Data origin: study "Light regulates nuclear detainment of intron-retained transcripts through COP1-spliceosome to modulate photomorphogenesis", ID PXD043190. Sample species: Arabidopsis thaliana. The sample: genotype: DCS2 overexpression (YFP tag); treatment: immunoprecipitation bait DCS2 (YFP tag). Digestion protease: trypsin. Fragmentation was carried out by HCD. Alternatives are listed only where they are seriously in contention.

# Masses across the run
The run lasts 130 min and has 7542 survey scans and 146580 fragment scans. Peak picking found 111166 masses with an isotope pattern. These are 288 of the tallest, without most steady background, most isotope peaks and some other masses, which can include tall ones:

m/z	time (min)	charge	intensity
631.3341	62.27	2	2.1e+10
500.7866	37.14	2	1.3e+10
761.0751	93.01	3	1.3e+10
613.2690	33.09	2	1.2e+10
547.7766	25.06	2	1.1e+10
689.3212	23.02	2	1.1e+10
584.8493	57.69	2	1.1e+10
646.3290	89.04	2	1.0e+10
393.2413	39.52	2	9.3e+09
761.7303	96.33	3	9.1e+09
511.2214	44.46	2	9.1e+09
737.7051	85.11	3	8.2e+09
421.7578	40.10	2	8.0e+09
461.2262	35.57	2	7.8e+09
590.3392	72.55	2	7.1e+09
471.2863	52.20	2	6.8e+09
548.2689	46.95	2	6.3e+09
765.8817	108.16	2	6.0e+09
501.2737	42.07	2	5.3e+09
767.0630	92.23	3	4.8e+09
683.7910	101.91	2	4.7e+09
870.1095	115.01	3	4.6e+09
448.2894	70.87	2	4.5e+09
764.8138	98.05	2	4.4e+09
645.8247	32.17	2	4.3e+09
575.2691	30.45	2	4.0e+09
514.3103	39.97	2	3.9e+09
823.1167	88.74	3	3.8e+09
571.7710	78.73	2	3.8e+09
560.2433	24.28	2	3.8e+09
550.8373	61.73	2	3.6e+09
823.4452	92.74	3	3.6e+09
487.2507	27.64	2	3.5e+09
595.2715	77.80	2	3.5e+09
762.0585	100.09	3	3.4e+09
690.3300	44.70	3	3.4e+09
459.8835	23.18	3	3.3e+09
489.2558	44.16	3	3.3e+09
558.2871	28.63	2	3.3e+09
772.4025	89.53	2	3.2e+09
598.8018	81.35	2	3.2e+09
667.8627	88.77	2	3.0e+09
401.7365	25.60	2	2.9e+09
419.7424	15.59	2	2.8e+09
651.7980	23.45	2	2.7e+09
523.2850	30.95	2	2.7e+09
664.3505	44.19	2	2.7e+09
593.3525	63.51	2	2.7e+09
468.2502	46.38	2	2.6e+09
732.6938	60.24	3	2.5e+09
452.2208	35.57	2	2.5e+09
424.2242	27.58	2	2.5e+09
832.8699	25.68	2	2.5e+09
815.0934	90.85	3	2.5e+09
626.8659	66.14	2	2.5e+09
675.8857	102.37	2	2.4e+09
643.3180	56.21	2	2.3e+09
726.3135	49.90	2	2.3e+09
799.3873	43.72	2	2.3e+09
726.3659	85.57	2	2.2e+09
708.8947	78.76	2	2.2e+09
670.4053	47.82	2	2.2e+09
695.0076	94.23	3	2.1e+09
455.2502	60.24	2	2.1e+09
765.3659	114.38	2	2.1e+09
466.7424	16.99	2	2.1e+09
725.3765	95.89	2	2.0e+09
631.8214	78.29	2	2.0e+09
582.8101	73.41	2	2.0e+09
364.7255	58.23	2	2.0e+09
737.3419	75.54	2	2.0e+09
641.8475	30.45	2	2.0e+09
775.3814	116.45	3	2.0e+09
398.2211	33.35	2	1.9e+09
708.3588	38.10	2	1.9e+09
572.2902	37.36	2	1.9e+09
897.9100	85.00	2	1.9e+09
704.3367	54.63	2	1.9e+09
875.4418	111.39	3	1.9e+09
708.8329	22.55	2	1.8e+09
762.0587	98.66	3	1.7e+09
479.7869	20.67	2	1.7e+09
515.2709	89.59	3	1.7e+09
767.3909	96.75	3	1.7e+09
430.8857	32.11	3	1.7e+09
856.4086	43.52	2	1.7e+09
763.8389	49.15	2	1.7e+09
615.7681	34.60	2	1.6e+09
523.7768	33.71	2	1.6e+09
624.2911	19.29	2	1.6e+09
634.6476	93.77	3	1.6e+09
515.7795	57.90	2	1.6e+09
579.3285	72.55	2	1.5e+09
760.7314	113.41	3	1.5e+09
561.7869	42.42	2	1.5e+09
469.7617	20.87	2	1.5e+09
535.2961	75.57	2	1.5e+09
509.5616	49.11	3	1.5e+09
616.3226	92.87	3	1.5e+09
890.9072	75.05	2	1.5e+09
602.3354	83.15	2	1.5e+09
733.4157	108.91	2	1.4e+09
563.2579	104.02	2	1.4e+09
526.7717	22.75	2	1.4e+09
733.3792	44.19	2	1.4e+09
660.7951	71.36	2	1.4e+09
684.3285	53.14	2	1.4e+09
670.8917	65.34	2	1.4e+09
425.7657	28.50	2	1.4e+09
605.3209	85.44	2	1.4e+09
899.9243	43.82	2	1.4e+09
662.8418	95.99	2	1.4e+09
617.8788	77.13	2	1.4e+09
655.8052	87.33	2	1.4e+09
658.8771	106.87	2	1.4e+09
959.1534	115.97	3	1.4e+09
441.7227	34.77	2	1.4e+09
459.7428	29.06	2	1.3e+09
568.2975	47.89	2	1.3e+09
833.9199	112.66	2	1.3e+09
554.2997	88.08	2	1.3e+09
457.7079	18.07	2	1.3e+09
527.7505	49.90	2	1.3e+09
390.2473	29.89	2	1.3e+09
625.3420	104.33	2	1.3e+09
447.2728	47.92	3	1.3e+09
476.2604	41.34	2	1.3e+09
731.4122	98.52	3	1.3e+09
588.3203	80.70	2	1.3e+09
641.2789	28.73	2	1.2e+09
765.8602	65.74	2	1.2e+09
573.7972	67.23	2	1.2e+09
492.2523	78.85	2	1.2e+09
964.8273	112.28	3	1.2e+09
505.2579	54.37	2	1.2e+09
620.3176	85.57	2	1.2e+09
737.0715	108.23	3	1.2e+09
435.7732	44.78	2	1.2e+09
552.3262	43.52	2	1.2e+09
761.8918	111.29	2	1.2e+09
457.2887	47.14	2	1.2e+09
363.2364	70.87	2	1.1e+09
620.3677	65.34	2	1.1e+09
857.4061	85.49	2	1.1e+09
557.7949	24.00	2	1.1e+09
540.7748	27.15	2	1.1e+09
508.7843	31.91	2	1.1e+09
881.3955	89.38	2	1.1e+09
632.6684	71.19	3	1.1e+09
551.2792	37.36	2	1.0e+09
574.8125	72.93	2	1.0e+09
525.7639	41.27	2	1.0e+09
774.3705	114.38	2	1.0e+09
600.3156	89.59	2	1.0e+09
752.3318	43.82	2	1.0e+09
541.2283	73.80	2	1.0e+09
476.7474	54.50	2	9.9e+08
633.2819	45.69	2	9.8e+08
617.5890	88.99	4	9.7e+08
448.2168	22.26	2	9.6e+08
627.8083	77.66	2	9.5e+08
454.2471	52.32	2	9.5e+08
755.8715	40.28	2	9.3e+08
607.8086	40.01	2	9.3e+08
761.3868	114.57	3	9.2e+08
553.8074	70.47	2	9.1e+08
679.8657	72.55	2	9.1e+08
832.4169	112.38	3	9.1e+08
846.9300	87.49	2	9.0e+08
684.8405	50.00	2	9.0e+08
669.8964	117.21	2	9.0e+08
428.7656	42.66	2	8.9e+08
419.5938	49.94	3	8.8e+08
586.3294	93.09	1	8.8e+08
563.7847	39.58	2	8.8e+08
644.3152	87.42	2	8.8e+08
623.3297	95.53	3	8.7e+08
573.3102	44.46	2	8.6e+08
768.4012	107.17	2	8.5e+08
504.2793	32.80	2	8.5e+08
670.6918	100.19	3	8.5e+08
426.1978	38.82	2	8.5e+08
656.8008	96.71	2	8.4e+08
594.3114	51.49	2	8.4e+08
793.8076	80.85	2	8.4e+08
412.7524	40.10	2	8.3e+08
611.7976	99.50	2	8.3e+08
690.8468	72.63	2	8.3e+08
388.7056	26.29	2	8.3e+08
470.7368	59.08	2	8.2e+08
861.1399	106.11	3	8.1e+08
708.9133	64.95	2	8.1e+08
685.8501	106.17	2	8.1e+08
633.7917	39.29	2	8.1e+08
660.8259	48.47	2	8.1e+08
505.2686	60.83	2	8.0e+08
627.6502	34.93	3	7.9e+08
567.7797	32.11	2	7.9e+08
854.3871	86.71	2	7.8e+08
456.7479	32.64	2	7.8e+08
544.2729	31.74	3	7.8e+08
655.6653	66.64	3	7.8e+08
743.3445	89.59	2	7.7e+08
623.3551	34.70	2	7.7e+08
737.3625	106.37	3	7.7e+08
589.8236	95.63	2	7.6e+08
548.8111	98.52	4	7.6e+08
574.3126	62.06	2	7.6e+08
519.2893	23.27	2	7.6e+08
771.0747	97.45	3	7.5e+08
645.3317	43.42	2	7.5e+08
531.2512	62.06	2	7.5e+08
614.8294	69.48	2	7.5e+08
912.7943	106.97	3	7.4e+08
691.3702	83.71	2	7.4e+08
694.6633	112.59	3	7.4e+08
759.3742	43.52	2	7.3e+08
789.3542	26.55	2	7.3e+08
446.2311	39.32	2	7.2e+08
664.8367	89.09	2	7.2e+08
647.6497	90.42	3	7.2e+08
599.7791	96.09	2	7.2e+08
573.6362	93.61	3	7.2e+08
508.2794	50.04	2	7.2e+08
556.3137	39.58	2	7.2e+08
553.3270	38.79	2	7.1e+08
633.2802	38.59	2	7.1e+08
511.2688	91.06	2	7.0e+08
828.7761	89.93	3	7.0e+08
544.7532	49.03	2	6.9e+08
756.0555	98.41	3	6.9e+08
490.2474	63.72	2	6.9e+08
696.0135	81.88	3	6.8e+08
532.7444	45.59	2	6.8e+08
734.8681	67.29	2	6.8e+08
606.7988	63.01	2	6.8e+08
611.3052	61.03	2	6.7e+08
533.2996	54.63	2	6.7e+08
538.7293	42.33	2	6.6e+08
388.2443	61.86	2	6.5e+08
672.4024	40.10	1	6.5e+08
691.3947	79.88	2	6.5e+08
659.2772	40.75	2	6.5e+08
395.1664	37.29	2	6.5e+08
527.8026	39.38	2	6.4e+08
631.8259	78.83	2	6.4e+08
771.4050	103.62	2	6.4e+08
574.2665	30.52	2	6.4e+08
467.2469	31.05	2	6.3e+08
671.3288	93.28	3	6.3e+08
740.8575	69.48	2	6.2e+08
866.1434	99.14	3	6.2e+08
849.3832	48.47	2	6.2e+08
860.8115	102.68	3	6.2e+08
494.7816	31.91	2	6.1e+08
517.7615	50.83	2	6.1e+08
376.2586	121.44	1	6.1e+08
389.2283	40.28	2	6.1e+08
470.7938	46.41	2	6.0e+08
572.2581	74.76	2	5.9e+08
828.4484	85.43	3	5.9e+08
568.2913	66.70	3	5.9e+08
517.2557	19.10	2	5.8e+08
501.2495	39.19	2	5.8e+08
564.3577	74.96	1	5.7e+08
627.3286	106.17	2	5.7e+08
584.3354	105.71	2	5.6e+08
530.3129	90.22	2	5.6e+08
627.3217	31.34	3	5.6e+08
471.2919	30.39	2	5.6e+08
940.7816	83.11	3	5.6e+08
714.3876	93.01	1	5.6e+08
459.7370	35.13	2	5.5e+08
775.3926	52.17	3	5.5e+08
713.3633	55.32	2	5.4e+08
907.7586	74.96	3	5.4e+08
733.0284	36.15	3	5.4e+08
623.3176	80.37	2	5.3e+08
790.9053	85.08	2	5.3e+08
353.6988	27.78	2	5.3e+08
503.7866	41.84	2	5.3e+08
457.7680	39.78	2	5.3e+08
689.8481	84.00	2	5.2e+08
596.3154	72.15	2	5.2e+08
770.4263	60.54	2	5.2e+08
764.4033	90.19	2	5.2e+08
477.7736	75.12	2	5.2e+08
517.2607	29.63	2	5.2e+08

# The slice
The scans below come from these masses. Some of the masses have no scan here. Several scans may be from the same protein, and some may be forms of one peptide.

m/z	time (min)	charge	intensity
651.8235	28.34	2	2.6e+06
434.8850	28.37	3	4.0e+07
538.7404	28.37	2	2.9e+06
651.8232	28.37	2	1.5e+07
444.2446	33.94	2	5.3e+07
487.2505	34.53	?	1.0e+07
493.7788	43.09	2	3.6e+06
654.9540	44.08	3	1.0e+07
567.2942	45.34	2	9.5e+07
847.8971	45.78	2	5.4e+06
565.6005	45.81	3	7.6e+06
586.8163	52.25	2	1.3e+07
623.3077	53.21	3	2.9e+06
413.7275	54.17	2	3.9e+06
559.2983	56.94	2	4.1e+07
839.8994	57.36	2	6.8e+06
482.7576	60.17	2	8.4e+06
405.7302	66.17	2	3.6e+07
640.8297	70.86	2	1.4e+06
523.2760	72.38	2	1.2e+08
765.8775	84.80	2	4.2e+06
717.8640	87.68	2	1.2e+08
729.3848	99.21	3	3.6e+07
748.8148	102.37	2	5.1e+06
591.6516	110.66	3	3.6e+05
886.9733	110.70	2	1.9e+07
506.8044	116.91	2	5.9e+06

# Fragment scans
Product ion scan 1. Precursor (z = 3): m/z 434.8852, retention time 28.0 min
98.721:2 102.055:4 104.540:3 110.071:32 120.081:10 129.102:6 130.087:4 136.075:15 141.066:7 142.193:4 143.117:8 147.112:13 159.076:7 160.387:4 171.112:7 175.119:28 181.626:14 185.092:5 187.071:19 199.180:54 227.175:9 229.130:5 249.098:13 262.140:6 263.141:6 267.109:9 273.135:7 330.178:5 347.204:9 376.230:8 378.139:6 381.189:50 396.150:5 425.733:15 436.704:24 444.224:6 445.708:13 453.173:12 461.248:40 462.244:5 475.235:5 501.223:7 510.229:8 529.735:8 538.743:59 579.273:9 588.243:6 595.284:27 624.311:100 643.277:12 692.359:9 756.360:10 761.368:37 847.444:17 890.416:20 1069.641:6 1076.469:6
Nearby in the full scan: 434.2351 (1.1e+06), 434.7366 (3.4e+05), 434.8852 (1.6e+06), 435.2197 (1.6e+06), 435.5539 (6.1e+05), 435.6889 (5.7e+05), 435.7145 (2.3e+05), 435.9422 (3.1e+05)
Rank 1: ILGEEHYNTAR - almost certain, 99%
Ion assignments: 102.055 imm. E, 110.071 imm. H, 136.075 imm. Y, 143.117 internal LG-CO, 159.076 internal GE-CO, 171.112 internal LG, 175.119 y1, 187.071 internal GE, 199.180 a2, 227.175 b2, 229.130 y2-NH3, 249.098 internal EH-H2O, 267.109 internal EH, 330.178 y3-NH3, 347.204 y3, 378.139 internal EEH-H2O, 381.189 y6++, 396.150 internal EEH, 436.704 y7-H2O++, 444.224 y4-NH3, 445.708 y7++, 453.173 internal GEEH, 461.248 y4, 501.223 y8-H2O++, 510.229 y8++, 529.735 y9-H2O++, 538.743 y9++, 595.284 y10++, 624.311 y5, 761.368 y6, 890.416 y7, 1076.469 y9

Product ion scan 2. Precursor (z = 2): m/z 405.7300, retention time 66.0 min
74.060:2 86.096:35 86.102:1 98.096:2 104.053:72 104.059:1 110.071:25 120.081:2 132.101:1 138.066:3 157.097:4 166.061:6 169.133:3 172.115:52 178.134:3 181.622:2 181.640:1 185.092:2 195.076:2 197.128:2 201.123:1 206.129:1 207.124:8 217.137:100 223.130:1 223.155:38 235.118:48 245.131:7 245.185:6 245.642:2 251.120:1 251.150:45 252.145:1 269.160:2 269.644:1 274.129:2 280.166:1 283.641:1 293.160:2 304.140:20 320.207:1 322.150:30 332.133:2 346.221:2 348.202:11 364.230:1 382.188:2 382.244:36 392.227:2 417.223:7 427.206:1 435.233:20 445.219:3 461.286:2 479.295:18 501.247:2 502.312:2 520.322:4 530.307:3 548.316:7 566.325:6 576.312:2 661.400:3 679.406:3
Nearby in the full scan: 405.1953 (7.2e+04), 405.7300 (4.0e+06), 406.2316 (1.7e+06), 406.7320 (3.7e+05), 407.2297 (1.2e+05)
Rank 1: MLSPHIL - almost certain, 99%
Ion assignments: 86.096 imm. L/I, 104.053 imm. M, 110.071 imm. H, 132.101 y1, 157.097 internal SP-CO, 185.092 internal SP, 201.123 internal LS, 207.124 internal PH-CO, 217.137 a2, 223.155 internal HI-CO, 235.118 internal PH, 245.131 b2, 245.185 y2, 251.150 internal HI, 283.641 b5++, 304.140 internal SPH-H2O, 322.150 internal SPH, 348.202 internal PHI, 364.230 y3-H2O, 382.244 y3, 435.233 internal LSPH, 461.286 y4-H2O, 479.295 y4, 548.316 y5-H2O, 566.325 y5, 661.400 y6-H2O, 679.406 y6

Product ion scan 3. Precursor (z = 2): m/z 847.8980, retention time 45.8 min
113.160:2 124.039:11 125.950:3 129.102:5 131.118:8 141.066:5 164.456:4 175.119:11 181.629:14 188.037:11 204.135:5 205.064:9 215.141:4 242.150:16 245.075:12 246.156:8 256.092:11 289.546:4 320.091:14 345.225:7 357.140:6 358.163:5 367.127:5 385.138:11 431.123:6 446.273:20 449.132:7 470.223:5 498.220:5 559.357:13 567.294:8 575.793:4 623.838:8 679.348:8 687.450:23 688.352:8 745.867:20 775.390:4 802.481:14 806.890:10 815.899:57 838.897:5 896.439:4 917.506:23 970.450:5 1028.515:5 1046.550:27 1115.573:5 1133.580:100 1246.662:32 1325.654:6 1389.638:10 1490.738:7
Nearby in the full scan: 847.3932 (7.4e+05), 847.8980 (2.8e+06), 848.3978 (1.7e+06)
Rank 1: GM[+15.9949]DELSEDDKLTVAR - almost certain, 99%
Ion assignments: 141.066 b2-CH4SO, 175.119 y1, 205.064 b2, 215.141 internal LT, 245.075 internal DE, 246.156 y2, 256.092 b3-CH4SO, 320.091 b3, 345.225 y3, 358.163 internal DEL, 385.138 b4-CH4SO, 431.123 b4-H2O, 446.273 y4, 449.132 b4, 498.220 b5-CH4SO, 559.357 y5, 567.294 y10++, 623.838 y11++, 679.348 y12-H2O++, 687.450 y6, 688.352 y12++, 745.867 y13++, 802.481 y7, 815.899 prec-CH4SO++, 838.897 prec-H2O++, 917.506 y8, 1046.550 y9, 1115.573 y10-H2O, 1133.580 y10, 1246.662 y11, 1490.738 y13

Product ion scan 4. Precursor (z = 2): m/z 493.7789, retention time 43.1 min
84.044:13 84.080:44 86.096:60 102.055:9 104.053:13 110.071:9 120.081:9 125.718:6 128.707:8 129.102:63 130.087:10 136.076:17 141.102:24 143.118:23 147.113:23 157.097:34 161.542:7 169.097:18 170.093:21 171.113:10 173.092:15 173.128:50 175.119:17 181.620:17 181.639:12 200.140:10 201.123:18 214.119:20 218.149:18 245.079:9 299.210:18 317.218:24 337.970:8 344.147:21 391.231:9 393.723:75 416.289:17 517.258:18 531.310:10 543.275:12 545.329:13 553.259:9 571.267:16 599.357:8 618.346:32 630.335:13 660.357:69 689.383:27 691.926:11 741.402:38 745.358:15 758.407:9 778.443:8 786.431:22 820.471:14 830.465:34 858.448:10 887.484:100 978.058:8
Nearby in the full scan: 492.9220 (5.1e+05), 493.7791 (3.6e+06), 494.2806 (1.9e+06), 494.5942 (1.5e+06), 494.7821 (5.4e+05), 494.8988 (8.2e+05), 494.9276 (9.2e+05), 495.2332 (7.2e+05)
Rank 1: VGGIDEVVAK - almost certain, 99%
Ion assignments: 84.044 imm. E-H2O, 84.080 imm. K-NH3, 86.096 imm. L/I, 102.055 imm. E, 129.102 a2, 130.087 y1-NH3, 143.118 internal GI-CO, 147.113 y1, 157.097 b2, 171.113 internal GI, 200.140 y2-H2O, 201.123 y2-NH3, 214.119 b3, 218.149 y2, 245.079 internal DE, 299.210 y3-H2O, 317.218 y3, 344.147 internal DEV, 416.289 y4, 543.275 a6, 545.329 y5, 553.259 b6-H2O, 571.267 b6, 660.357 y6, 830.465 y8, 887.484 y9

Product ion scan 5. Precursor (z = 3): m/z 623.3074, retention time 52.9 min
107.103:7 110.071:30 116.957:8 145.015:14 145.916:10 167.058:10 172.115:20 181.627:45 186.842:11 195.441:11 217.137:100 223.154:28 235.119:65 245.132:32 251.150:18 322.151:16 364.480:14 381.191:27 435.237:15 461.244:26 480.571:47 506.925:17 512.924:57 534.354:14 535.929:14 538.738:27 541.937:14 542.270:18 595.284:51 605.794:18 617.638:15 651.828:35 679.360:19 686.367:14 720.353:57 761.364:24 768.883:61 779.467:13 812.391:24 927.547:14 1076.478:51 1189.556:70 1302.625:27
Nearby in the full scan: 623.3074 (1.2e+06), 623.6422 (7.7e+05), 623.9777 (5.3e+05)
Against scan 1, this peptide measures about 565.27 Da heavier. Shared peaks include scan 1's y4, y6, y6++, y9, y9++ and y10++. Moved by the same mass: that scan's y5 to 1189.556 (y10 here).
Rank 1: MLSPHILGEEHYNTAR - almost certain, 99%
Ion assignments: 110.071 imm. H, 217.137 a2, 223.154 internal HI-CO, 235.119 internal PH, 245.132 b2, 251.150 internal HI, 322.151 internal SPH, 381.191 y6++, 435.237 internal LSPH, 461.244 y4, 512.924 y13+++, 538.738 y9++, 541.937 y14+++, 542.270 y14+++ 13C, 595.284 y10++, 617.638 prec-NH3+++, 651.828 y11++, 679.360 b6, 720.353 y12++, 761.364 y6, 768.883 y13++, 812.391 y14++, 1076.478 y9, 1189.556 y10, 1302.625 y11

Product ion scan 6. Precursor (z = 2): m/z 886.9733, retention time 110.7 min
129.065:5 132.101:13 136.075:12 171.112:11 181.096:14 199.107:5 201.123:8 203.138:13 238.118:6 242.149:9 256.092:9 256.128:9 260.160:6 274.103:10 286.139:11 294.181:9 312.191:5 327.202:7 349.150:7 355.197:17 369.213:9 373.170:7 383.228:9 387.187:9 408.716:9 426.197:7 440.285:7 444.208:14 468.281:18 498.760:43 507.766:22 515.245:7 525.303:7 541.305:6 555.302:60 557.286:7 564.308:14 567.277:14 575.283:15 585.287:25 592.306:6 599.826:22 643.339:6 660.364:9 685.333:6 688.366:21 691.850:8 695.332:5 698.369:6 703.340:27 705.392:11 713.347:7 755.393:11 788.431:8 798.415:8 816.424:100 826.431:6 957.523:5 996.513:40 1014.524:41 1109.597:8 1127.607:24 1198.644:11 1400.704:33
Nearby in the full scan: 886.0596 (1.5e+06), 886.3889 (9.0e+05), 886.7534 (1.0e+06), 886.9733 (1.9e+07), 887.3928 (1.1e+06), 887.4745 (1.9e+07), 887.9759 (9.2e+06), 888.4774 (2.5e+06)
Rank 1: IPSAVGYQPTLASDLGAL - almost certain, 98%
Ion assignments: 129.065 internal GA, 132.101 y1, 136.075 imm. Y, 171.112 internal AV, 181.096 internal PT-H2O, 199.107 internal PT, 203.138 y2, 238.118 internal PSA-H2O, 242.149 y3-H2O, 256.092 internal ASD-H2O, 256.128 internal PSA, 260.160 y3, 274.103 internal ASD, 286.139 internal DLG, 294.181 internal PTL-H2O, 312.191 internal PTL, 349.150 internal GYQ, 355.197 internal PSAV, 369.213 b4, 373.170 internal SDLG, 383.228 internal PTLA, 387.187 internal LASD, 440.285 a5, 468.281 b5, 525.303 b6, 557.286 y6-H2O, 575.283 internal PSAVGY, 585.287 internal PTLASD, 688.366 b7, 788.431 a8, 798.415 b8-H2O, 816.424 b8, 957.523 y10, 996.513 b10-H2O, 1014.524 b10, 1109.597 b11-H2O, 1127.607 b11, 1198.644 b12, 1400.704 b14

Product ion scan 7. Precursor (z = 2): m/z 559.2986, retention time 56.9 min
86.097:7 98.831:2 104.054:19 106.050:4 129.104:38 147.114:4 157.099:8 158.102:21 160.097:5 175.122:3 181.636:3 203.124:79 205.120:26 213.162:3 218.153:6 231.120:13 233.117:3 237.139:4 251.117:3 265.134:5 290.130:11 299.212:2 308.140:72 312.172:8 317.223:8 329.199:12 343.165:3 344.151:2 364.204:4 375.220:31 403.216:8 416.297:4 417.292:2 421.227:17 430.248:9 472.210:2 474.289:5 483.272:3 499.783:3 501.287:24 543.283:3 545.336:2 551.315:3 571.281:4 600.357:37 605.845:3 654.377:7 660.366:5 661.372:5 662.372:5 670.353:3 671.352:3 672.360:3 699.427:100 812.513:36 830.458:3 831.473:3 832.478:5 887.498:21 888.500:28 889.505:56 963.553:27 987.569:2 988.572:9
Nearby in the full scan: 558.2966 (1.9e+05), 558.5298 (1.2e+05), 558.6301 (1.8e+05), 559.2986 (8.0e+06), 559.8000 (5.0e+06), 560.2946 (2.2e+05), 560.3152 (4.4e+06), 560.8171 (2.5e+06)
Compared with scan 4, the neutral mass is about 131.04 Da heavier. The peaks in common include scan 4's y1, y2, y3, y4, y5, y6 and y9.
Rank 1: MVGGIDEVVAK - highly likely, 95%
Ion assignments: 86.097 imm. L/I, 104.054 imm. M, 129.104 y1-H2O, 147.114 y1, 203.124 a2, 218.153 y2, 231.120 b2, 299.212 y3-H2O, 317.223 y3, 416.297 y4, 545.336 y5, 660.366 y6, 887.498 y9

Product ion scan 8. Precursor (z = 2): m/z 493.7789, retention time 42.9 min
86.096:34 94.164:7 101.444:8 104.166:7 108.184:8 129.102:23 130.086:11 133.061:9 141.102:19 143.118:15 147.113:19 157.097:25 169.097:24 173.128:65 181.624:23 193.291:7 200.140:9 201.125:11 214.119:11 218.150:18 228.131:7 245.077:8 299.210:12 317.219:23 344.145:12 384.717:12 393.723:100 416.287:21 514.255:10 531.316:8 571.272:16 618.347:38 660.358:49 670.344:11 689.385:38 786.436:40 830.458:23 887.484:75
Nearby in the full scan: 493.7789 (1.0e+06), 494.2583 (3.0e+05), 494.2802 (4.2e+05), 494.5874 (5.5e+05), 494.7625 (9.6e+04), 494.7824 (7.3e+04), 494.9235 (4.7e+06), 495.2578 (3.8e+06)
The same precursor as scan 4 and at about the same time. The peaks in common include scan 4's b6, y1, y2, y3, y4, y6, y8 and y9.
Rank 1: VGGIDEVVAK - almost certain, 99%
Ion assignments: 86.096 imm. L/I, 129.102 a2, 130.086 y1-NH3, 147.113 y1, 157.097 b2, 200.140 y2-H2O, 201.125 y2-NH3, 214.119 b3, 218.150 y2, 245.077 internal DE, 299.210 y3-H2O, 317.219 y3, 344.145 internal DEV, 416.287 y4, 571.272 b6, 660.358 y6, 670.344 b7, 830.458 y8, 887.484 y9

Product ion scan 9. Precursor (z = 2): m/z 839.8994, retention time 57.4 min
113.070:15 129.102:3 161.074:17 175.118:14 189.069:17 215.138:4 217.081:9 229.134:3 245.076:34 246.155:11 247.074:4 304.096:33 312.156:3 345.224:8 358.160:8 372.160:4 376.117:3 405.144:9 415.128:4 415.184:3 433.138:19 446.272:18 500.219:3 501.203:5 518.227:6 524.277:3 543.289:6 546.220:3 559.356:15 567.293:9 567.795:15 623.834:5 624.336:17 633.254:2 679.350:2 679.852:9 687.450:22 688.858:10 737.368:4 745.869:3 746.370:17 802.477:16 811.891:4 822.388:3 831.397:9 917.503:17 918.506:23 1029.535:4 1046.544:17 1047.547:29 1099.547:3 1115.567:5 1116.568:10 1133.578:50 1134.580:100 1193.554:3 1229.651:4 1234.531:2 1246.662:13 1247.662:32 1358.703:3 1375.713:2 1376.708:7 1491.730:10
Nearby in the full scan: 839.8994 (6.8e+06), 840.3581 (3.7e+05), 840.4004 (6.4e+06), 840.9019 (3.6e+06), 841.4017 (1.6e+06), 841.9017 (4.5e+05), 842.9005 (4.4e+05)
Compared with scan 3, this peptide measures about 16.00 Da lighter. The peaks in common include scan 3's y7, y8, y9, y10, y10++, y11, y11++ and y13++. Shifted by that mass: that scan's b2 to 189.069, b3 to 304.096, b4 to 433.138.
Rank 1: GMDELSEDDKLTVAR - almost certain, 99%
Ion assignments: 161.074 a2, 175.118 y1, 189.069 b2, 215.138 internal LT, 217.081 internal SE, 245.076 internal DE, 246.155 y2, 247.074 internal MD, 304.096 b3, 345.224 y3, 358.160 internal DEL, 376.117 internal MDE, 405.144 a4, 415.128 b4-H2O, 433.138 b4, 446.272 y4, 518.227 a5, 546.220 b5, 559.356 y5, 567.293 y10++, 623.834 y11++, 633.254 b6, 679.350 y12-H2O++, 687.450 y6, 745.869 y13++, 802.477 y7, 917.503 y8, 1046.544 y9, 1115.567 y10-H2O, 1133.578 y10, 1246.662 y11, 1375.713 y12

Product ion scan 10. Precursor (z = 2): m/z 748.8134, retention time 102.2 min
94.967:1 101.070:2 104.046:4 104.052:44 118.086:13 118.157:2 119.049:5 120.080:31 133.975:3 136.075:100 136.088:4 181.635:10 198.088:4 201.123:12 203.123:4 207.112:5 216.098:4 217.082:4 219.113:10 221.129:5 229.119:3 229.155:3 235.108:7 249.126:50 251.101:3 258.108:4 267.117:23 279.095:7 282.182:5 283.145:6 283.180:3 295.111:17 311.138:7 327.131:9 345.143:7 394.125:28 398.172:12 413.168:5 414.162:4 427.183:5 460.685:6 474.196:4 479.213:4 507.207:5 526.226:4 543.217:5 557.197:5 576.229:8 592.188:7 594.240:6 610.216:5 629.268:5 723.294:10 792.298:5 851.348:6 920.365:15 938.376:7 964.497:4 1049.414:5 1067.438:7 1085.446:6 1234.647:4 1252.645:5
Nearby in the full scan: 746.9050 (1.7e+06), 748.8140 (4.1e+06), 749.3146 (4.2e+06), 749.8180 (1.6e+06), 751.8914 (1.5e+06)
Rank 1: YDDLSEQSFYMV - almost certain, 99%
Ion assignments: 101.070 imm. Q, 104.052 imm. M, 118.086 y1, 120.080 imm. F, 136.075 imm. Y, 198.088 internal QS-H2O, 201.123 internal LS, 207.112 internal SF-CO, 216.098 internal QS, 217.082 internal SE, 229.119 internal DL, 235.108 internal SF, 249.126 y2, 251.101 a2, 258.108 internal EQ, 267.117 internal YM-CO, 279.095 b2, 283.145 internal FY-CO, 295.111 internal YM, 311.138 internal FY, 327.131 internal SEQ-H2O, 345.143 internal SEQ, 394.125 b3, 398.172 internal SFY, 479.213 a4, 507.207 b4, 576.229 b5-H2O, 594.240 b5, 723.294 b6, 851.348 b7, 920.365 b8-H2O, 938.376 b8, 1067.438 b9-H2O, 1085.446 b9

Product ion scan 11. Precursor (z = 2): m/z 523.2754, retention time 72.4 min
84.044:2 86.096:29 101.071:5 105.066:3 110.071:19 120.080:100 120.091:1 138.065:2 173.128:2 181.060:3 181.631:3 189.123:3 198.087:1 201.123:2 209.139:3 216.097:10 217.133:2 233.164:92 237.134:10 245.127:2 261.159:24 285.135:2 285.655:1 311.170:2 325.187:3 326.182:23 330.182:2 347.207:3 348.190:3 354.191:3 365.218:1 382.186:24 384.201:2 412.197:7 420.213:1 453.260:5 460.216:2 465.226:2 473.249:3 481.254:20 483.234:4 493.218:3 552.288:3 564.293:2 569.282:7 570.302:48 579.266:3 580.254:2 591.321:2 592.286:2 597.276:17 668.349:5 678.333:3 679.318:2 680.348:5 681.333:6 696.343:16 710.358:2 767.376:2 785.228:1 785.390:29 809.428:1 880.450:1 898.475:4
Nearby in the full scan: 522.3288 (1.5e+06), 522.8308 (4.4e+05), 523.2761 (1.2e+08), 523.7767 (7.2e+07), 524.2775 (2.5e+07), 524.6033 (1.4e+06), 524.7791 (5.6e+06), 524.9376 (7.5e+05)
Rank 1: FLSQPFHVA - almost certain, 99%
Ion assignments: 84.044 imm. Q-NH3, 86.096 imm. L/I, 101.071 imm. Q, 110.071 imm. H, 120.080 imm. F, 173.128 internal LS-CO, 189.123 y2, 198.087 internal SQ-H2O, 201.123 internal LS, 209.139 internal HV-CO, 216.097 internal SQ, 217.133 internal PF-CO, 233.164 a2, 237.134 internal HV, 245.127 internal PF, 261.159 b2, 285.135 internal FH, 285.655 y5++, 326.182 y3, 330.182 b3-H2O, 348.190 b3, 382.186 internal PFH, 384.201 internal FHV, 420.213 b7-H2O++, 460.216 internal SQPF, 473.249 y4, 481.254 internal PFHV, 570.302 y5, 681.333 y6-NH3, 767.376 y7-H2O, 785.390 y7, 898.475 y8

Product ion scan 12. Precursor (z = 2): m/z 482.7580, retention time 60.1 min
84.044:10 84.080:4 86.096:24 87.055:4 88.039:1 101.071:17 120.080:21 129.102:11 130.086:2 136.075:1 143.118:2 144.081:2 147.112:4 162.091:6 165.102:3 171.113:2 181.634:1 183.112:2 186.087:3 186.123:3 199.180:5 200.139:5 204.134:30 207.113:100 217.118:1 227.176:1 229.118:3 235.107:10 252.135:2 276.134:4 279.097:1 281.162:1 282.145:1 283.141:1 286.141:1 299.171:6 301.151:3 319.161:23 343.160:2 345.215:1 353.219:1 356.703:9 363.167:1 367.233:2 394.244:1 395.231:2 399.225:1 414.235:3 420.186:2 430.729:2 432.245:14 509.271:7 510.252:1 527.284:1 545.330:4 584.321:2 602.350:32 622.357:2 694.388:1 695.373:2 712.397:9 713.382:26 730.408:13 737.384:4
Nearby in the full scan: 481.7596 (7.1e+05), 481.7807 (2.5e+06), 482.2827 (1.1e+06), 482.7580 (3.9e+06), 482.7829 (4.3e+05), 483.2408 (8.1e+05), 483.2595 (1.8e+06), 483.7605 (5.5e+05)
Rank 1: SFQGLLDGK - almost certain, 99%
Ion assignments: 84.044 imm. Q-NH3, 84.080 imm. K-NH3, 86.096 imm. L/I, 88.039 imm. D, 101.071 imm. Q, 120.080 imm. F, 129.102 y1-H2O, 130.086 y1-NH3, 143.118 internal GL-CO, 147.112 y1, 171.113 internal GL, 186.087 internal QG, 186.123 y2-H2O, 199.180 internal LL-CO, 204.134 y2, 207.113 a2, 227.176 internal LL, 229.118 internal LD, 235.107 b2, 276.134 internal FQ, 286.141 internal LDG, 299.171 internal QGL, 301.151 y3-H2O, 319.161 y3, 356.703 y7-H2O++, 363.167 b3, 399.225 internal GLLD, 414.235 y4-H2O, 420.186 b4, 430.729 y8-NH3++, 432.245 y4, 545.330 y5, 602.350 y6, 712.397 y7-H2O, 713.382 y7-NH3, 730.408 y7

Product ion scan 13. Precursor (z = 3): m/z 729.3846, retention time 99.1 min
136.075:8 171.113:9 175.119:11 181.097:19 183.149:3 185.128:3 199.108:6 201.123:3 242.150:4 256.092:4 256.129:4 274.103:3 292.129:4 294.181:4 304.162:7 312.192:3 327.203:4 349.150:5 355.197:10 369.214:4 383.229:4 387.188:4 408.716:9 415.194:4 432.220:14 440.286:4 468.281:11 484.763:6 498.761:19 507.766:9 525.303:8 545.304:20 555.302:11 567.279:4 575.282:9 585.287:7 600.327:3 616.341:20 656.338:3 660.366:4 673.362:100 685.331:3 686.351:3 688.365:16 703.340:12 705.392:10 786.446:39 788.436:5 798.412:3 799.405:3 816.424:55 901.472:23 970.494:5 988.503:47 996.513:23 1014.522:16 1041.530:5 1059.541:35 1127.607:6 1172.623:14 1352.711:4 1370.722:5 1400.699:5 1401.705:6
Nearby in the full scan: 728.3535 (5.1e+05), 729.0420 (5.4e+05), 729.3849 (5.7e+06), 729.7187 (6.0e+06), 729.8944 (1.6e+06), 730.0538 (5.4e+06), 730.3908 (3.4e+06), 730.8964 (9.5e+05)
Against scan 6, this peptide measures about 413.20 Da heavier. Recurring here: scan 6's b4, b5, b6, b7, b8, b10, b11 and b14. Moved by the same mass: scan 6's y1 to 545.304 (y4 here), y2 to 616.341 (y5 here), y3 to 673.362 (y6 here), y10 to 1370.722 (y13 here).
Rank 1: IPSAVGYQPTLASDLGALQER - almost certain, 98%
Ion assignments: 136.075 imm. Y, 171.113 internal AV, 175.119 y1, 181.097 internal PT-H2O, 183.149 a2, 185.128 internal LA, 199.108 internal PT, 242.150 internal LQ, 256.092 internal ASD-H2O, 256.129 internal PSA, 274.103 internal ASD, 292.129 internal YQ, 294.181 internal PTL-H2O, 304.162 y2, 312.192 internal PTL, 349.150 internal GYQ, 355.197 internal PSAV, 369.214 b4, 383.229 internal PTLA, 387.188 internal LASD, 415.194 y3-NH3, 432.220 y3, 440.286 a5, 468.281 b5, 525.303 b6, 545.304 y4, 575.282 internal PSAVGY, 585.287 internal PTLASD, 616.341 y5, 656.338 y6-NH3, 660.366 a7, 673.362 y6, 688.365 b7, 786.446 y7, 798.412 b8-H2O, 799.405 b8-NH3, 816.424 b8, 901.472 y8, 970.494 y9-H2O, 988.503 y9, 996.513 b10-H2O, 1014.522 b10, 1041.530 y10-H2O, 1059.541 y10, 1127.607 b11, 1172.623 y11, 1352.711 y13-H2O, 1370.722 y13, 1400.699 b14, 1401.705 b14 13C

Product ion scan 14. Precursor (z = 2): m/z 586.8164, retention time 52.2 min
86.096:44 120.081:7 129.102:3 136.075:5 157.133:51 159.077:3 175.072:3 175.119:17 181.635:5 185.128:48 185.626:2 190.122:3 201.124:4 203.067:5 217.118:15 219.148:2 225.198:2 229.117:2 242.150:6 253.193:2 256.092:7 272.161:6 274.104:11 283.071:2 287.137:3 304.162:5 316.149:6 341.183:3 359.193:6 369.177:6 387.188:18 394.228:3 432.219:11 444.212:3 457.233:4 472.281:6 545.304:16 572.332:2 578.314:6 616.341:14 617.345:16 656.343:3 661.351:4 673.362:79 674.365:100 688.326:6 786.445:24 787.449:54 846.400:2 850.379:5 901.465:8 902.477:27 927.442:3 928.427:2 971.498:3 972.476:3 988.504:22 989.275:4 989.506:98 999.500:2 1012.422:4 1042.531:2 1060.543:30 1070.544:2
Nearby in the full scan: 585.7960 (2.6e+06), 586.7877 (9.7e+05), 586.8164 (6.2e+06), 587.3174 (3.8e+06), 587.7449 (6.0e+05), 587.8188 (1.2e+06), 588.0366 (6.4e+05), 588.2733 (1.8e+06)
Against scan 13, the neutral mass is about 1013.51 Da lighter. The peaks in common include that scan's y2, y3, y4, y5, y6, y7, y8 and y9. Shifted by that mass: scan 13's b14 to 387.188 (b4 here).
Rank 1: LASDLGALQER - almost certain, 99%
Ion assignments: 86.096 imm. L/I, 157.133 a2, 159.077 internal AS, 175.072 internal SD-CO, 175.119 y1, 185.128 b2, 201.124 internal DL-CO, 203.067 internal SD, 229.117 internal DL, 242.150 internal LQ, 256.092 internal ASD-H2O, 272.161 b3, 274.104 internal ASD, 287.137 y2-NH3, 304.162 y2, 316.149 internal SDL, 359.193 a4, 369.177 b4-H2O, 387.188 b4, 432.219 y3, 545.304 y4, 616.341 y5, 673.362 y6, 786.445 y7, 901.465 y8, 988.504 y9

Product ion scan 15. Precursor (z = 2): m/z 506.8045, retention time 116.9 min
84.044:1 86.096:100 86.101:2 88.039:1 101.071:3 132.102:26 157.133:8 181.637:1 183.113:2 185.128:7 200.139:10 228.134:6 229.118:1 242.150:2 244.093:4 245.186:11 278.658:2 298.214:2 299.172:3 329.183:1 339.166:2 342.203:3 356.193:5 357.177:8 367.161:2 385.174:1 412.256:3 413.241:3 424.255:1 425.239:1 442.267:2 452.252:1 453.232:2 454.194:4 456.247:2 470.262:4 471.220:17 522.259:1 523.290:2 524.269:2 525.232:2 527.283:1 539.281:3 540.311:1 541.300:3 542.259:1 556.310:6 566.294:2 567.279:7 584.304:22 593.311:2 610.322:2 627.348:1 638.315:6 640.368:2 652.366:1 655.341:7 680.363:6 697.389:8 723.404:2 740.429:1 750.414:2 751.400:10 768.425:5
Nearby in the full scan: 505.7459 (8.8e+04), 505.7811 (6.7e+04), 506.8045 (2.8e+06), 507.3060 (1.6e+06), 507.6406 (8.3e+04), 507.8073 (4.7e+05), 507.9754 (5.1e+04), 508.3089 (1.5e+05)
Rank 1: NLQDIIAIL - almost certain, 99%
Ion assignments: 84.044 imm. Q-NH3, 86.096 imm. L/I, 88.039 imm. D, 101.071 imm. Q, 132.102 y1, 157.133 internal IA-CO, 185.128 internal IA, 200.139 a2, 228.134 b2, 229.118 internal DI, 242.150 internal LQ, 244.093 internal QD, 245.186 y2, 298.214 y3-H2O, 339.166 b3-NH3, 342.203 internal DII, 356.193 b3, 357.177 internal LQD, 413.241 internal DIIA, 454.194 b4-NH3, 470.262 internal LQDI, 471.220 b4, 556.310 a5, 566.294 b5-H2O, 567.279 b5-NH3, 584.304 b5, 680.363 b6-NH3, 697.389 b6, 740.429 a7, 750.414 b7-H2O, 751.400 b7-NH3, 768.425 b7

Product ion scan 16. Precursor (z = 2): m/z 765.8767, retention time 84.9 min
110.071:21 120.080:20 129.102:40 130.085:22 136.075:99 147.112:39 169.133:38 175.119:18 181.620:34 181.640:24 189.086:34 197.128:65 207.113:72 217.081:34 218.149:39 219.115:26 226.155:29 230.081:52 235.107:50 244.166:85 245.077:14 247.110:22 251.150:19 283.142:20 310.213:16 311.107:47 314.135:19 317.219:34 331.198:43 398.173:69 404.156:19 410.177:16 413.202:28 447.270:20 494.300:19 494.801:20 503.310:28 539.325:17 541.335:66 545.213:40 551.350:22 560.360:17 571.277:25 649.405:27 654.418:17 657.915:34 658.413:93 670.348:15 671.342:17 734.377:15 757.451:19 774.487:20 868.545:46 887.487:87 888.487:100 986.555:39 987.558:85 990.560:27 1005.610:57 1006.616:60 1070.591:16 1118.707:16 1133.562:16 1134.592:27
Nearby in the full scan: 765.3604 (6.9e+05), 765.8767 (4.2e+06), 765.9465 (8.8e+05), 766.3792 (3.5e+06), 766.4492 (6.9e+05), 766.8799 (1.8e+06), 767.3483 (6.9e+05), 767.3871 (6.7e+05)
Relative to scan 7, the neutral mass is about 413.16 Da heavier. Shared peaks include scan 7's y1, y2, y3 and y9.
Rank 1: SFYM[+15.9949]VGGIDEVVAK - almost certain, 98%
Ion assignments: 120.080 imm. F, 129.102 y1-H2O, 130.085 y1-NH3, 136.075 imm. Y, 147.112 y1, 207.113 a2, 218.149 y2, 235.107 b2, 317.219 y3, 398.173 b3, 410.177 internal YM[+15.9949]V, 545.213 b4, 887.487 y9, 986.555 y10

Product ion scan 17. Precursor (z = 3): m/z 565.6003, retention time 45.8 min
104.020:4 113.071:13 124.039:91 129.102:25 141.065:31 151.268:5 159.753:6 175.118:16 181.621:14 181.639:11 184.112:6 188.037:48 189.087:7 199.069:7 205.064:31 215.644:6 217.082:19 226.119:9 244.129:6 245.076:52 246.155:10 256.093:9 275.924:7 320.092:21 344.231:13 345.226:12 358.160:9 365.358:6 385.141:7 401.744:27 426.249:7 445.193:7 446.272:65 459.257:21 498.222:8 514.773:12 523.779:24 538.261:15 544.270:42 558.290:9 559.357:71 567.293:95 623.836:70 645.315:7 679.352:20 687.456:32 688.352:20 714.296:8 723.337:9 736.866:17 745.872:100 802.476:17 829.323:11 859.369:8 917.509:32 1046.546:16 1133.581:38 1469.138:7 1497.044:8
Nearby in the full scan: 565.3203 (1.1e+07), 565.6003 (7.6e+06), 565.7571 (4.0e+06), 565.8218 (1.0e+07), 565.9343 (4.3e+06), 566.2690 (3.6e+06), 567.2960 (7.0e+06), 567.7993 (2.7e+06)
Same neutral mass as scan 3, at another charge and at about the same time. Shared peaks include scan 3's y7, y8, y9, y10, y10++, y11++, y12++ and y13++.
Rank 1: GM[+15.9949]DELSEDDKLTVAR - almost certain, 99%
Ion assignments: 141.065 b2-CH4SO, 175.118 y1, 189.087 internal SE-CO, 205.064 b2, 217.082 internal SE, 244.129 internal DK, 245.076 internal DE, 246.155 y2, 256.093 b3-CH4SO, 320.092 b3, 344.231 y6++, 345.226 y3, 358.160 internal DEL, 401.744 y7++, 445.193 internal DELS, 446.272 y4, 459.257 y8++, 498.222 b5-CH4SO, 514.773 y9-H2O++, 523.779 y9++, 544.270 prec-CH4SO+++, 558.290 y10-H2O++, 559.357 y5, 567.293 y10++, 623.836 y11++, 679.352 y12-H2O++, 687.456 y6, 688.352 y12++, 714.296 b7-CH4SO, 736.866 y13-H2O++, 745.872 y13++, 802.476 y7, 829.323 b8-CH4SO, 917.509 y8, 1046.546 y9, 1133.581 y10

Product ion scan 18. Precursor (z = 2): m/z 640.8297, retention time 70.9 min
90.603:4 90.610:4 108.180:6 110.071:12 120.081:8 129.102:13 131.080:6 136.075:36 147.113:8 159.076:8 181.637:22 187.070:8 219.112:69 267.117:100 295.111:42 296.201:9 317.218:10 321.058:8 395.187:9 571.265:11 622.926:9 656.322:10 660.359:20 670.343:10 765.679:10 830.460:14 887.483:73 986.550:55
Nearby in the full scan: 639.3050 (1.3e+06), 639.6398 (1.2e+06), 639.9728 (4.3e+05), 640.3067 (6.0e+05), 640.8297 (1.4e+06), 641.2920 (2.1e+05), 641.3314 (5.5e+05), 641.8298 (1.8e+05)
Against scan 7, the neutral mass is about 163.06 Da heavier. The peaks in common include scan 7's y1, y3, y6 and y9.
Rank 1: YMVGGIDEVVAK - almost certain, 99%
Ion assignments: 129.102 y1-H2O, 136.075 imm. Y, 147.113 y1, 267.117 a2, 295.111 b2, 317.218 y3, 660.359 y6, 830.460 y8, 887.483 y9, 986.550 y10

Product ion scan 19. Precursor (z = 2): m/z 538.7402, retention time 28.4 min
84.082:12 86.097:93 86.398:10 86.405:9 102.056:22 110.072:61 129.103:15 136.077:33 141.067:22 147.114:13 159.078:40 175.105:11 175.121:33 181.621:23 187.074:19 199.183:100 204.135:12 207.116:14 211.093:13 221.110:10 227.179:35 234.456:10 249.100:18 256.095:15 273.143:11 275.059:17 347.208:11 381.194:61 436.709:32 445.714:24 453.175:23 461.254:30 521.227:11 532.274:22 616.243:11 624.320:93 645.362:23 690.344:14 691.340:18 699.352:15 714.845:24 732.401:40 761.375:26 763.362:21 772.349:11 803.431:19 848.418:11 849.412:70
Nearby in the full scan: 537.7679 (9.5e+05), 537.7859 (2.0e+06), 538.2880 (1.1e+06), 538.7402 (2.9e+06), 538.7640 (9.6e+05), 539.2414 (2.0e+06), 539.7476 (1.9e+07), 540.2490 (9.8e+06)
Relative to scan 1, this peptide measures about 226.17 Da lighter. The two peak together, so the shorter may have broken off the longer in the ion source. Shared peaks include scan 1's y1, y3, y4, y5, y6, y6++ and y7++.
Rank 1: GEEHYNTAR - almost certain, 99%
Ion assignments: 102.056 imm. E, 110.072 imm. H, 136.077 imm. Y, 159.078 a2, 175.121 y1, 187.074 b2, 347.208 y3, 381.194 y6++, 436.709 y7-H2O++, 445.714 y7++, 453.175 b4, 461.254 y4, 616.243 b5, 624.320 y5, 761.375 y6

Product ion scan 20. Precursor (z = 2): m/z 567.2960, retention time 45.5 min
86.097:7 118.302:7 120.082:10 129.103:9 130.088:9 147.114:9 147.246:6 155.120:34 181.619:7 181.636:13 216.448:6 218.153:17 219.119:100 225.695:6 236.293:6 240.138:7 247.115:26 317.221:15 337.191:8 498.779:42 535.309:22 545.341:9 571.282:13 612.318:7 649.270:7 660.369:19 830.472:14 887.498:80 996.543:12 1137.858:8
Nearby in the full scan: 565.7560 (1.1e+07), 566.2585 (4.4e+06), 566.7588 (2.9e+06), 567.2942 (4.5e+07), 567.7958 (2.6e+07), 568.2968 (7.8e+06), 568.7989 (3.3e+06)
Against scan 7, the neutral mass is about 15.99 Da heavier. Recurring here: scan 7's y1, y2, y3, y5, y6 and y9. Shifted by that mass: scan 7's b2 to 247.115.
Rank 1: M[+15.9949]VGGIDEVVAK - almost certain, 99%
Ion assignments: 86.097 imm. L/I, 129.103 y1-H2O, 130.088 y1-NH3, 147.114 y1, 218.153 y2, 219.119 a2, 240.138 b3-CH4SO, 247.115 b2, 317.221 y3, 535.309 prec-CH4SO++, 545.341 y5, 660.369 y6, 830.472 y8, 887.498 y9

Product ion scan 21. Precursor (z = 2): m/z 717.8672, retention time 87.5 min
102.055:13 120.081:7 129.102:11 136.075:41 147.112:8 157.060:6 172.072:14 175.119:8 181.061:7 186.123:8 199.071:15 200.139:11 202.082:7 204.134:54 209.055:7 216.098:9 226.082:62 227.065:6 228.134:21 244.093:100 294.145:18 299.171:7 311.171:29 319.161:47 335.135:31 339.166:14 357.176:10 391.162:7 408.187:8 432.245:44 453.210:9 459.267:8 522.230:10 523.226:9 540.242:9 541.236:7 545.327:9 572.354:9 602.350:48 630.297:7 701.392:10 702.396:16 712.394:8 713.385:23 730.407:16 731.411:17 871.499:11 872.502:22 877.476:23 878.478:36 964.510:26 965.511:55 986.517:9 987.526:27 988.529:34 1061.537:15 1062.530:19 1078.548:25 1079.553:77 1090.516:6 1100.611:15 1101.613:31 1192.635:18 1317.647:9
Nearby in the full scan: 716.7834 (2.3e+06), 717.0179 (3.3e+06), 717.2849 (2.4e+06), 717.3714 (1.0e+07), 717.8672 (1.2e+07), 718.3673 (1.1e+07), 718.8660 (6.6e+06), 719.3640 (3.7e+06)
Compared with scan 12, this peptide measures about 470.22 Da heavier. Shared peaks include that scan's y1, y2, y3, y4, y5, y6 and y7.
Rank 1: ENINSFQGLLDGK - highly likely, 90%
Ion assignments: 102.055 a1, 120.081 imm. F, 129.102 y1-H2O, 147.112 y1, 186.123 y2-H2O, 200.139 internal NI-CO, 202.082 internal NS, 204.134 y2, 216.098 a2, 226.082 b2-H2O, 227.065 b2-NH3, 228.134 internal NI, 244.093 b2, 299.171 internal QGL, 319.161 y3, 339.166 b3-H2O, 357.176 b3, 432.245 y4, 453.210 b4-H2O, 540.242 b5-H2O, 545.327 y5, 602.350 y6, 712.394 y7-H2O, 713.385 y7-NH3, 730.407 y7, 877.476 y8, 964.510 y9, 1078.548 y10

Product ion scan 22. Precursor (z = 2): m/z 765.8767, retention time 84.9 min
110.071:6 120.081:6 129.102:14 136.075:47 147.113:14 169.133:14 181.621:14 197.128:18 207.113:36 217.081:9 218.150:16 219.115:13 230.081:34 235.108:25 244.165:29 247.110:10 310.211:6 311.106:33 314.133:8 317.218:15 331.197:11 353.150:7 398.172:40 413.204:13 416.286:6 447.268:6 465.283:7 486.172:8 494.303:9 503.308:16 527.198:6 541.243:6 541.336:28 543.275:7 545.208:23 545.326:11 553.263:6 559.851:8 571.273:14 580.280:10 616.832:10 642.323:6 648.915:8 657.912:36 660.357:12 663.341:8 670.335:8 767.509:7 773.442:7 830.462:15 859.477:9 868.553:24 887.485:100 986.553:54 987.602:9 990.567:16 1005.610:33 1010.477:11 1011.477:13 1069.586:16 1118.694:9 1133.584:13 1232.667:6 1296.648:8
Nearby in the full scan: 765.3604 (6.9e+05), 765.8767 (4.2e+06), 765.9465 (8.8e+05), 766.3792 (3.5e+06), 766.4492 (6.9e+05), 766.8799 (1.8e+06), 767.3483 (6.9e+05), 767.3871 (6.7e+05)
Same precursor as scan 16 and at about the same time. The peaks in common include that scan's b2, b3, b4, y1, y2, y3, y9 and y10.
Rank 1: SFYM[+15.9949]VGGIDEVVAK - almost certain, 99%
Ion assignments: 120.081 imm. F, 129.102 y1-H2O, 136.075 imm. Y, 147.113 y1, 207.113 a2, 218.150 y2, 219.115 internal M[+15.9949]V-CO, 235.108 b2, 247.110 internal M[+15.9949]V, 311.106 internal YM[+15.9949], 317.218 y3, 398.172 b3, 416.286 y4, 527.198 b4-H2O, 545.208 b4, 545.326 y5, 580.280 b5-CH4SO, 660.357 y6, 773.442 y7, 830.462 y8, 887.485 y9, 986.553 y10, 1069.586 y11-CH4SO, 1133.584 y11, 1296.648 y12

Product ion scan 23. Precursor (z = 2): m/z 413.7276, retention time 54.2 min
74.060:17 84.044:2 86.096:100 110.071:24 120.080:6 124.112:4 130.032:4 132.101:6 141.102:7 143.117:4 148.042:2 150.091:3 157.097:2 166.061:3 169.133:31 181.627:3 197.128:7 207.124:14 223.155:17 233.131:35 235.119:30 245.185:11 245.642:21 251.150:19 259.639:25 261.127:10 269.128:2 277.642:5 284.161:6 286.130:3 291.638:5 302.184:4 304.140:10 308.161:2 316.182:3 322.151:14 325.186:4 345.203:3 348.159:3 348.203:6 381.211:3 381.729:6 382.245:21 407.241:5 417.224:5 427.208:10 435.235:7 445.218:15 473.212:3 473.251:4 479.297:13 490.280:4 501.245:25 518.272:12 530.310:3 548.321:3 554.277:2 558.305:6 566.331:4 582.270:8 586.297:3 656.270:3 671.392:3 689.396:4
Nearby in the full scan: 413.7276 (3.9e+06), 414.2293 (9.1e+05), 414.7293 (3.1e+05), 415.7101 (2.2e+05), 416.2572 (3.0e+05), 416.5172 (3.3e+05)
Against scan 2, this peptide measures about 16.00 Da heavier. Recurring here: scan 2's y1, y2, y3, y4 and y5. Shifted by that mass, divided by the ion's charge: scan 2's b2 to 261.127, b5++ to 291.638.
Rank 1: M[+15.9949]LSPHIL - almost certain, 98%
Ion assignments: 86.096 imm. L/I, 110.071 imm. H, 132.101 y1, 197.128 b2-CH4SO, 207.124 internal PH-CO, 223.155 internal HI-CO, 233.131 a2, 235.119 internal PH, 245.185 y2, 251.150 internal HI, 261.127 b2, 284.161 b3-CH4SO, 291.638 b5++, 304.140 internal SPH-H2O, 322.151 internal SPH, 348.159 b3, 348.203 internal PHI, 381.211 b4-CH4SO, 381.729 prec-CH4SO++, 382.245 y3, 435.235 internal LSPH, 479.297 y4, 518.272 b5-CH4SO, 548.321 y5-H2O, 554.277 a5, 566.331 y5, 582.270 b5

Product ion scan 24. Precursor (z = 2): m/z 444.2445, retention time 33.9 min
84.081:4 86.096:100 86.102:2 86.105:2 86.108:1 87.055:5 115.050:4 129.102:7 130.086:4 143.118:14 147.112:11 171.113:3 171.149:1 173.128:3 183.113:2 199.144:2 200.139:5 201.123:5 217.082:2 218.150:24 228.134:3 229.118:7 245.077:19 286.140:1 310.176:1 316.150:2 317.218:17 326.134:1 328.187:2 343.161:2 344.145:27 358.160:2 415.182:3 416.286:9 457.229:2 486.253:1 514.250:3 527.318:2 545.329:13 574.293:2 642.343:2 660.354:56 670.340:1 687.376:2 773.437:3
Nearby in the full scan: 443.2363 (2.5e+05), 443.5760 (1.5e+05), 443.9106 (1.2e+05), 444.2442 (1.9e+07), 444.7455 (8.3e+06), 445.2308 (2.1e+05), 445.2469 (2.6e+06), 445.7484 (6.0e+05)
Relative to scan 4, the neutral mass is about 99.07 Da lighter. Shared peaks include scan 4's y1, y2, y3, y4, y5 and y6. Shifted by that mass: scan 4's b3 to 115.050 (b2 here).
Rank 1: GGIDEVVAK - almost certain, 99%
Ion assignments: 84.081 imm. K-NH3, 86.096 imm. L/I, 87.055 a2, 115.050 b2, 129.102 y1-H2O, 130.086 y1-NH3, 143.118 internal GI-CO, 147.112 y1, 171.113 internal GI, 171.149 internal VV-CO, 199.144 internal VV, 200.139 a3, 201.123 y2-NH3, 217.082 internal DE-CO, 218.150 y2, 228.134 b3, 229.118 internal ID, 245.077 internal DE, 286.140 internal GID, 310.176 internal EVV-H2O, 317.218 y3, 326.134 internal DEV-H2O, 328.187 internal EVV, 343.161 b4, 344.145 internal DEV, 358.160 internal IDE, 415.182 internal GIDE, 416.286 y4, 457.229 internal IDEV, 527.318 y5-H2O, 545.329 y5, 642.343 y6-H2O, 660.354 y6, 670.340 b7, 773.437 y7

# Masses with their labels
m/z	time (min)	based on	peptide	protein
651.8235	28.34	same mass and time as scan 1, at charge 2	ILGEEHYNTAR	At5g08670 (or a close relative)
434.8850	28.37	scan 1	ILGEEHYNTAR	At5g08670 (or a close relative)
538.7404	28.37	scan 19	GEEHYNTAR	At5g08670 (or a close relative)
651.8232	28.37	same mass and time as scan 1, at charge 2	ILGEEHYNTAR	At5g08670 (or a close relative)
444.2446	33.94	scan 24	GGIDEVVAK	At5g08670 (or a close relative)
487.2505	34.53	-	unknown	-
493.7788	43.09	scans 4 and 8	VGGIDEVVAK	At5g08670 (or a close relative)
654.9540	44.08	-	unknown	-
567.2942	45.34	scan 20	M[+15.9949]VGGIDEVVAK	At5g08670 (or a close relative)
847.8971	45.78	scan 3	GM[+15.9949]DELSEDDKLTVAR	At5g08670 (or a close relative)
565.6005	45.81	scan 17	GM[+15.9949]DELSEDDKLTVAR	At5g08670 (or a close relative)
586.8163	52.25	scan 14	LASDLGALQER	At5g08670 (or a close relative)
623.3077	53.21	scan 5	MLSPHILGEEHYNTAR	At5g08670 (or a close relative)
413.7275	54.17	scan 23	M[+15.9949]LSPHIL	At5g08670 (or a close relative)
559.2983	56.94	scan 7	MVGGIDEVVAK	At5g08670 (or a close relative)
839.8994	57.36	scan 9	GMDELSEDDKLTVAR	At5g08670 (or a close relative)
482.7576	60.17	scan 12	SFQGLLDGK	At5g08670 (or a close relative)
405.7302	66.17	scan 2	MLSPHIL	At5g08670 (or a close relative)
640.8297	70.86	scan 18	YMVGGIDEVVAK	At5g08670 (or a close relative)
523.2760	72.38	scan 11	FLSQPFHVA	At5g08670 (or a close relative)
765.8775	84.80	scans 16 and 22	SFYM[+15.9949]VGGIDEVVAK	At5g08670 (or a close relative)
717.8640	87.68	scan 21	ENINSFQGLLDGK	At5g08670 (or a close relative)
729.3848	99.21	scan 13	IPSAVGYQPTLASDLGALQER	At5g08670 (or a close relative)
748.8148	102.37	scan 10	YDDLSEQSFYMV	At5g08670 (or a close relative)
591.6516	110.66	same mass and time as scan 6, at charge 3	IPSAVGYQPTLASDLGAL	At5g08670 (or a close relative)
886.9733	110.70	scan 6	IPSAVGYQPTLASDLGAL	At5g08670 (or a close relative)
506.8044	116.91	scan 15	NLQDIIAIL	At5g08670 (or a close relative)

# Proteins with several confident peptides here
- Scans 1, 2, 3, 4, 5, 6, 7, 8, 9, 10, 11, 12, 13, 14, 15, 16, 17, 18, 19, 20, 21, 22, 23 and 24: 18 peptides of ATP synthase subunit beta-1, mitochondrial (At5g08670, P83483). These scans cover residues 352-372, 434-449, 460-483, 490-498 and 513-546 of its 556 residues. Each could also come from a close relative.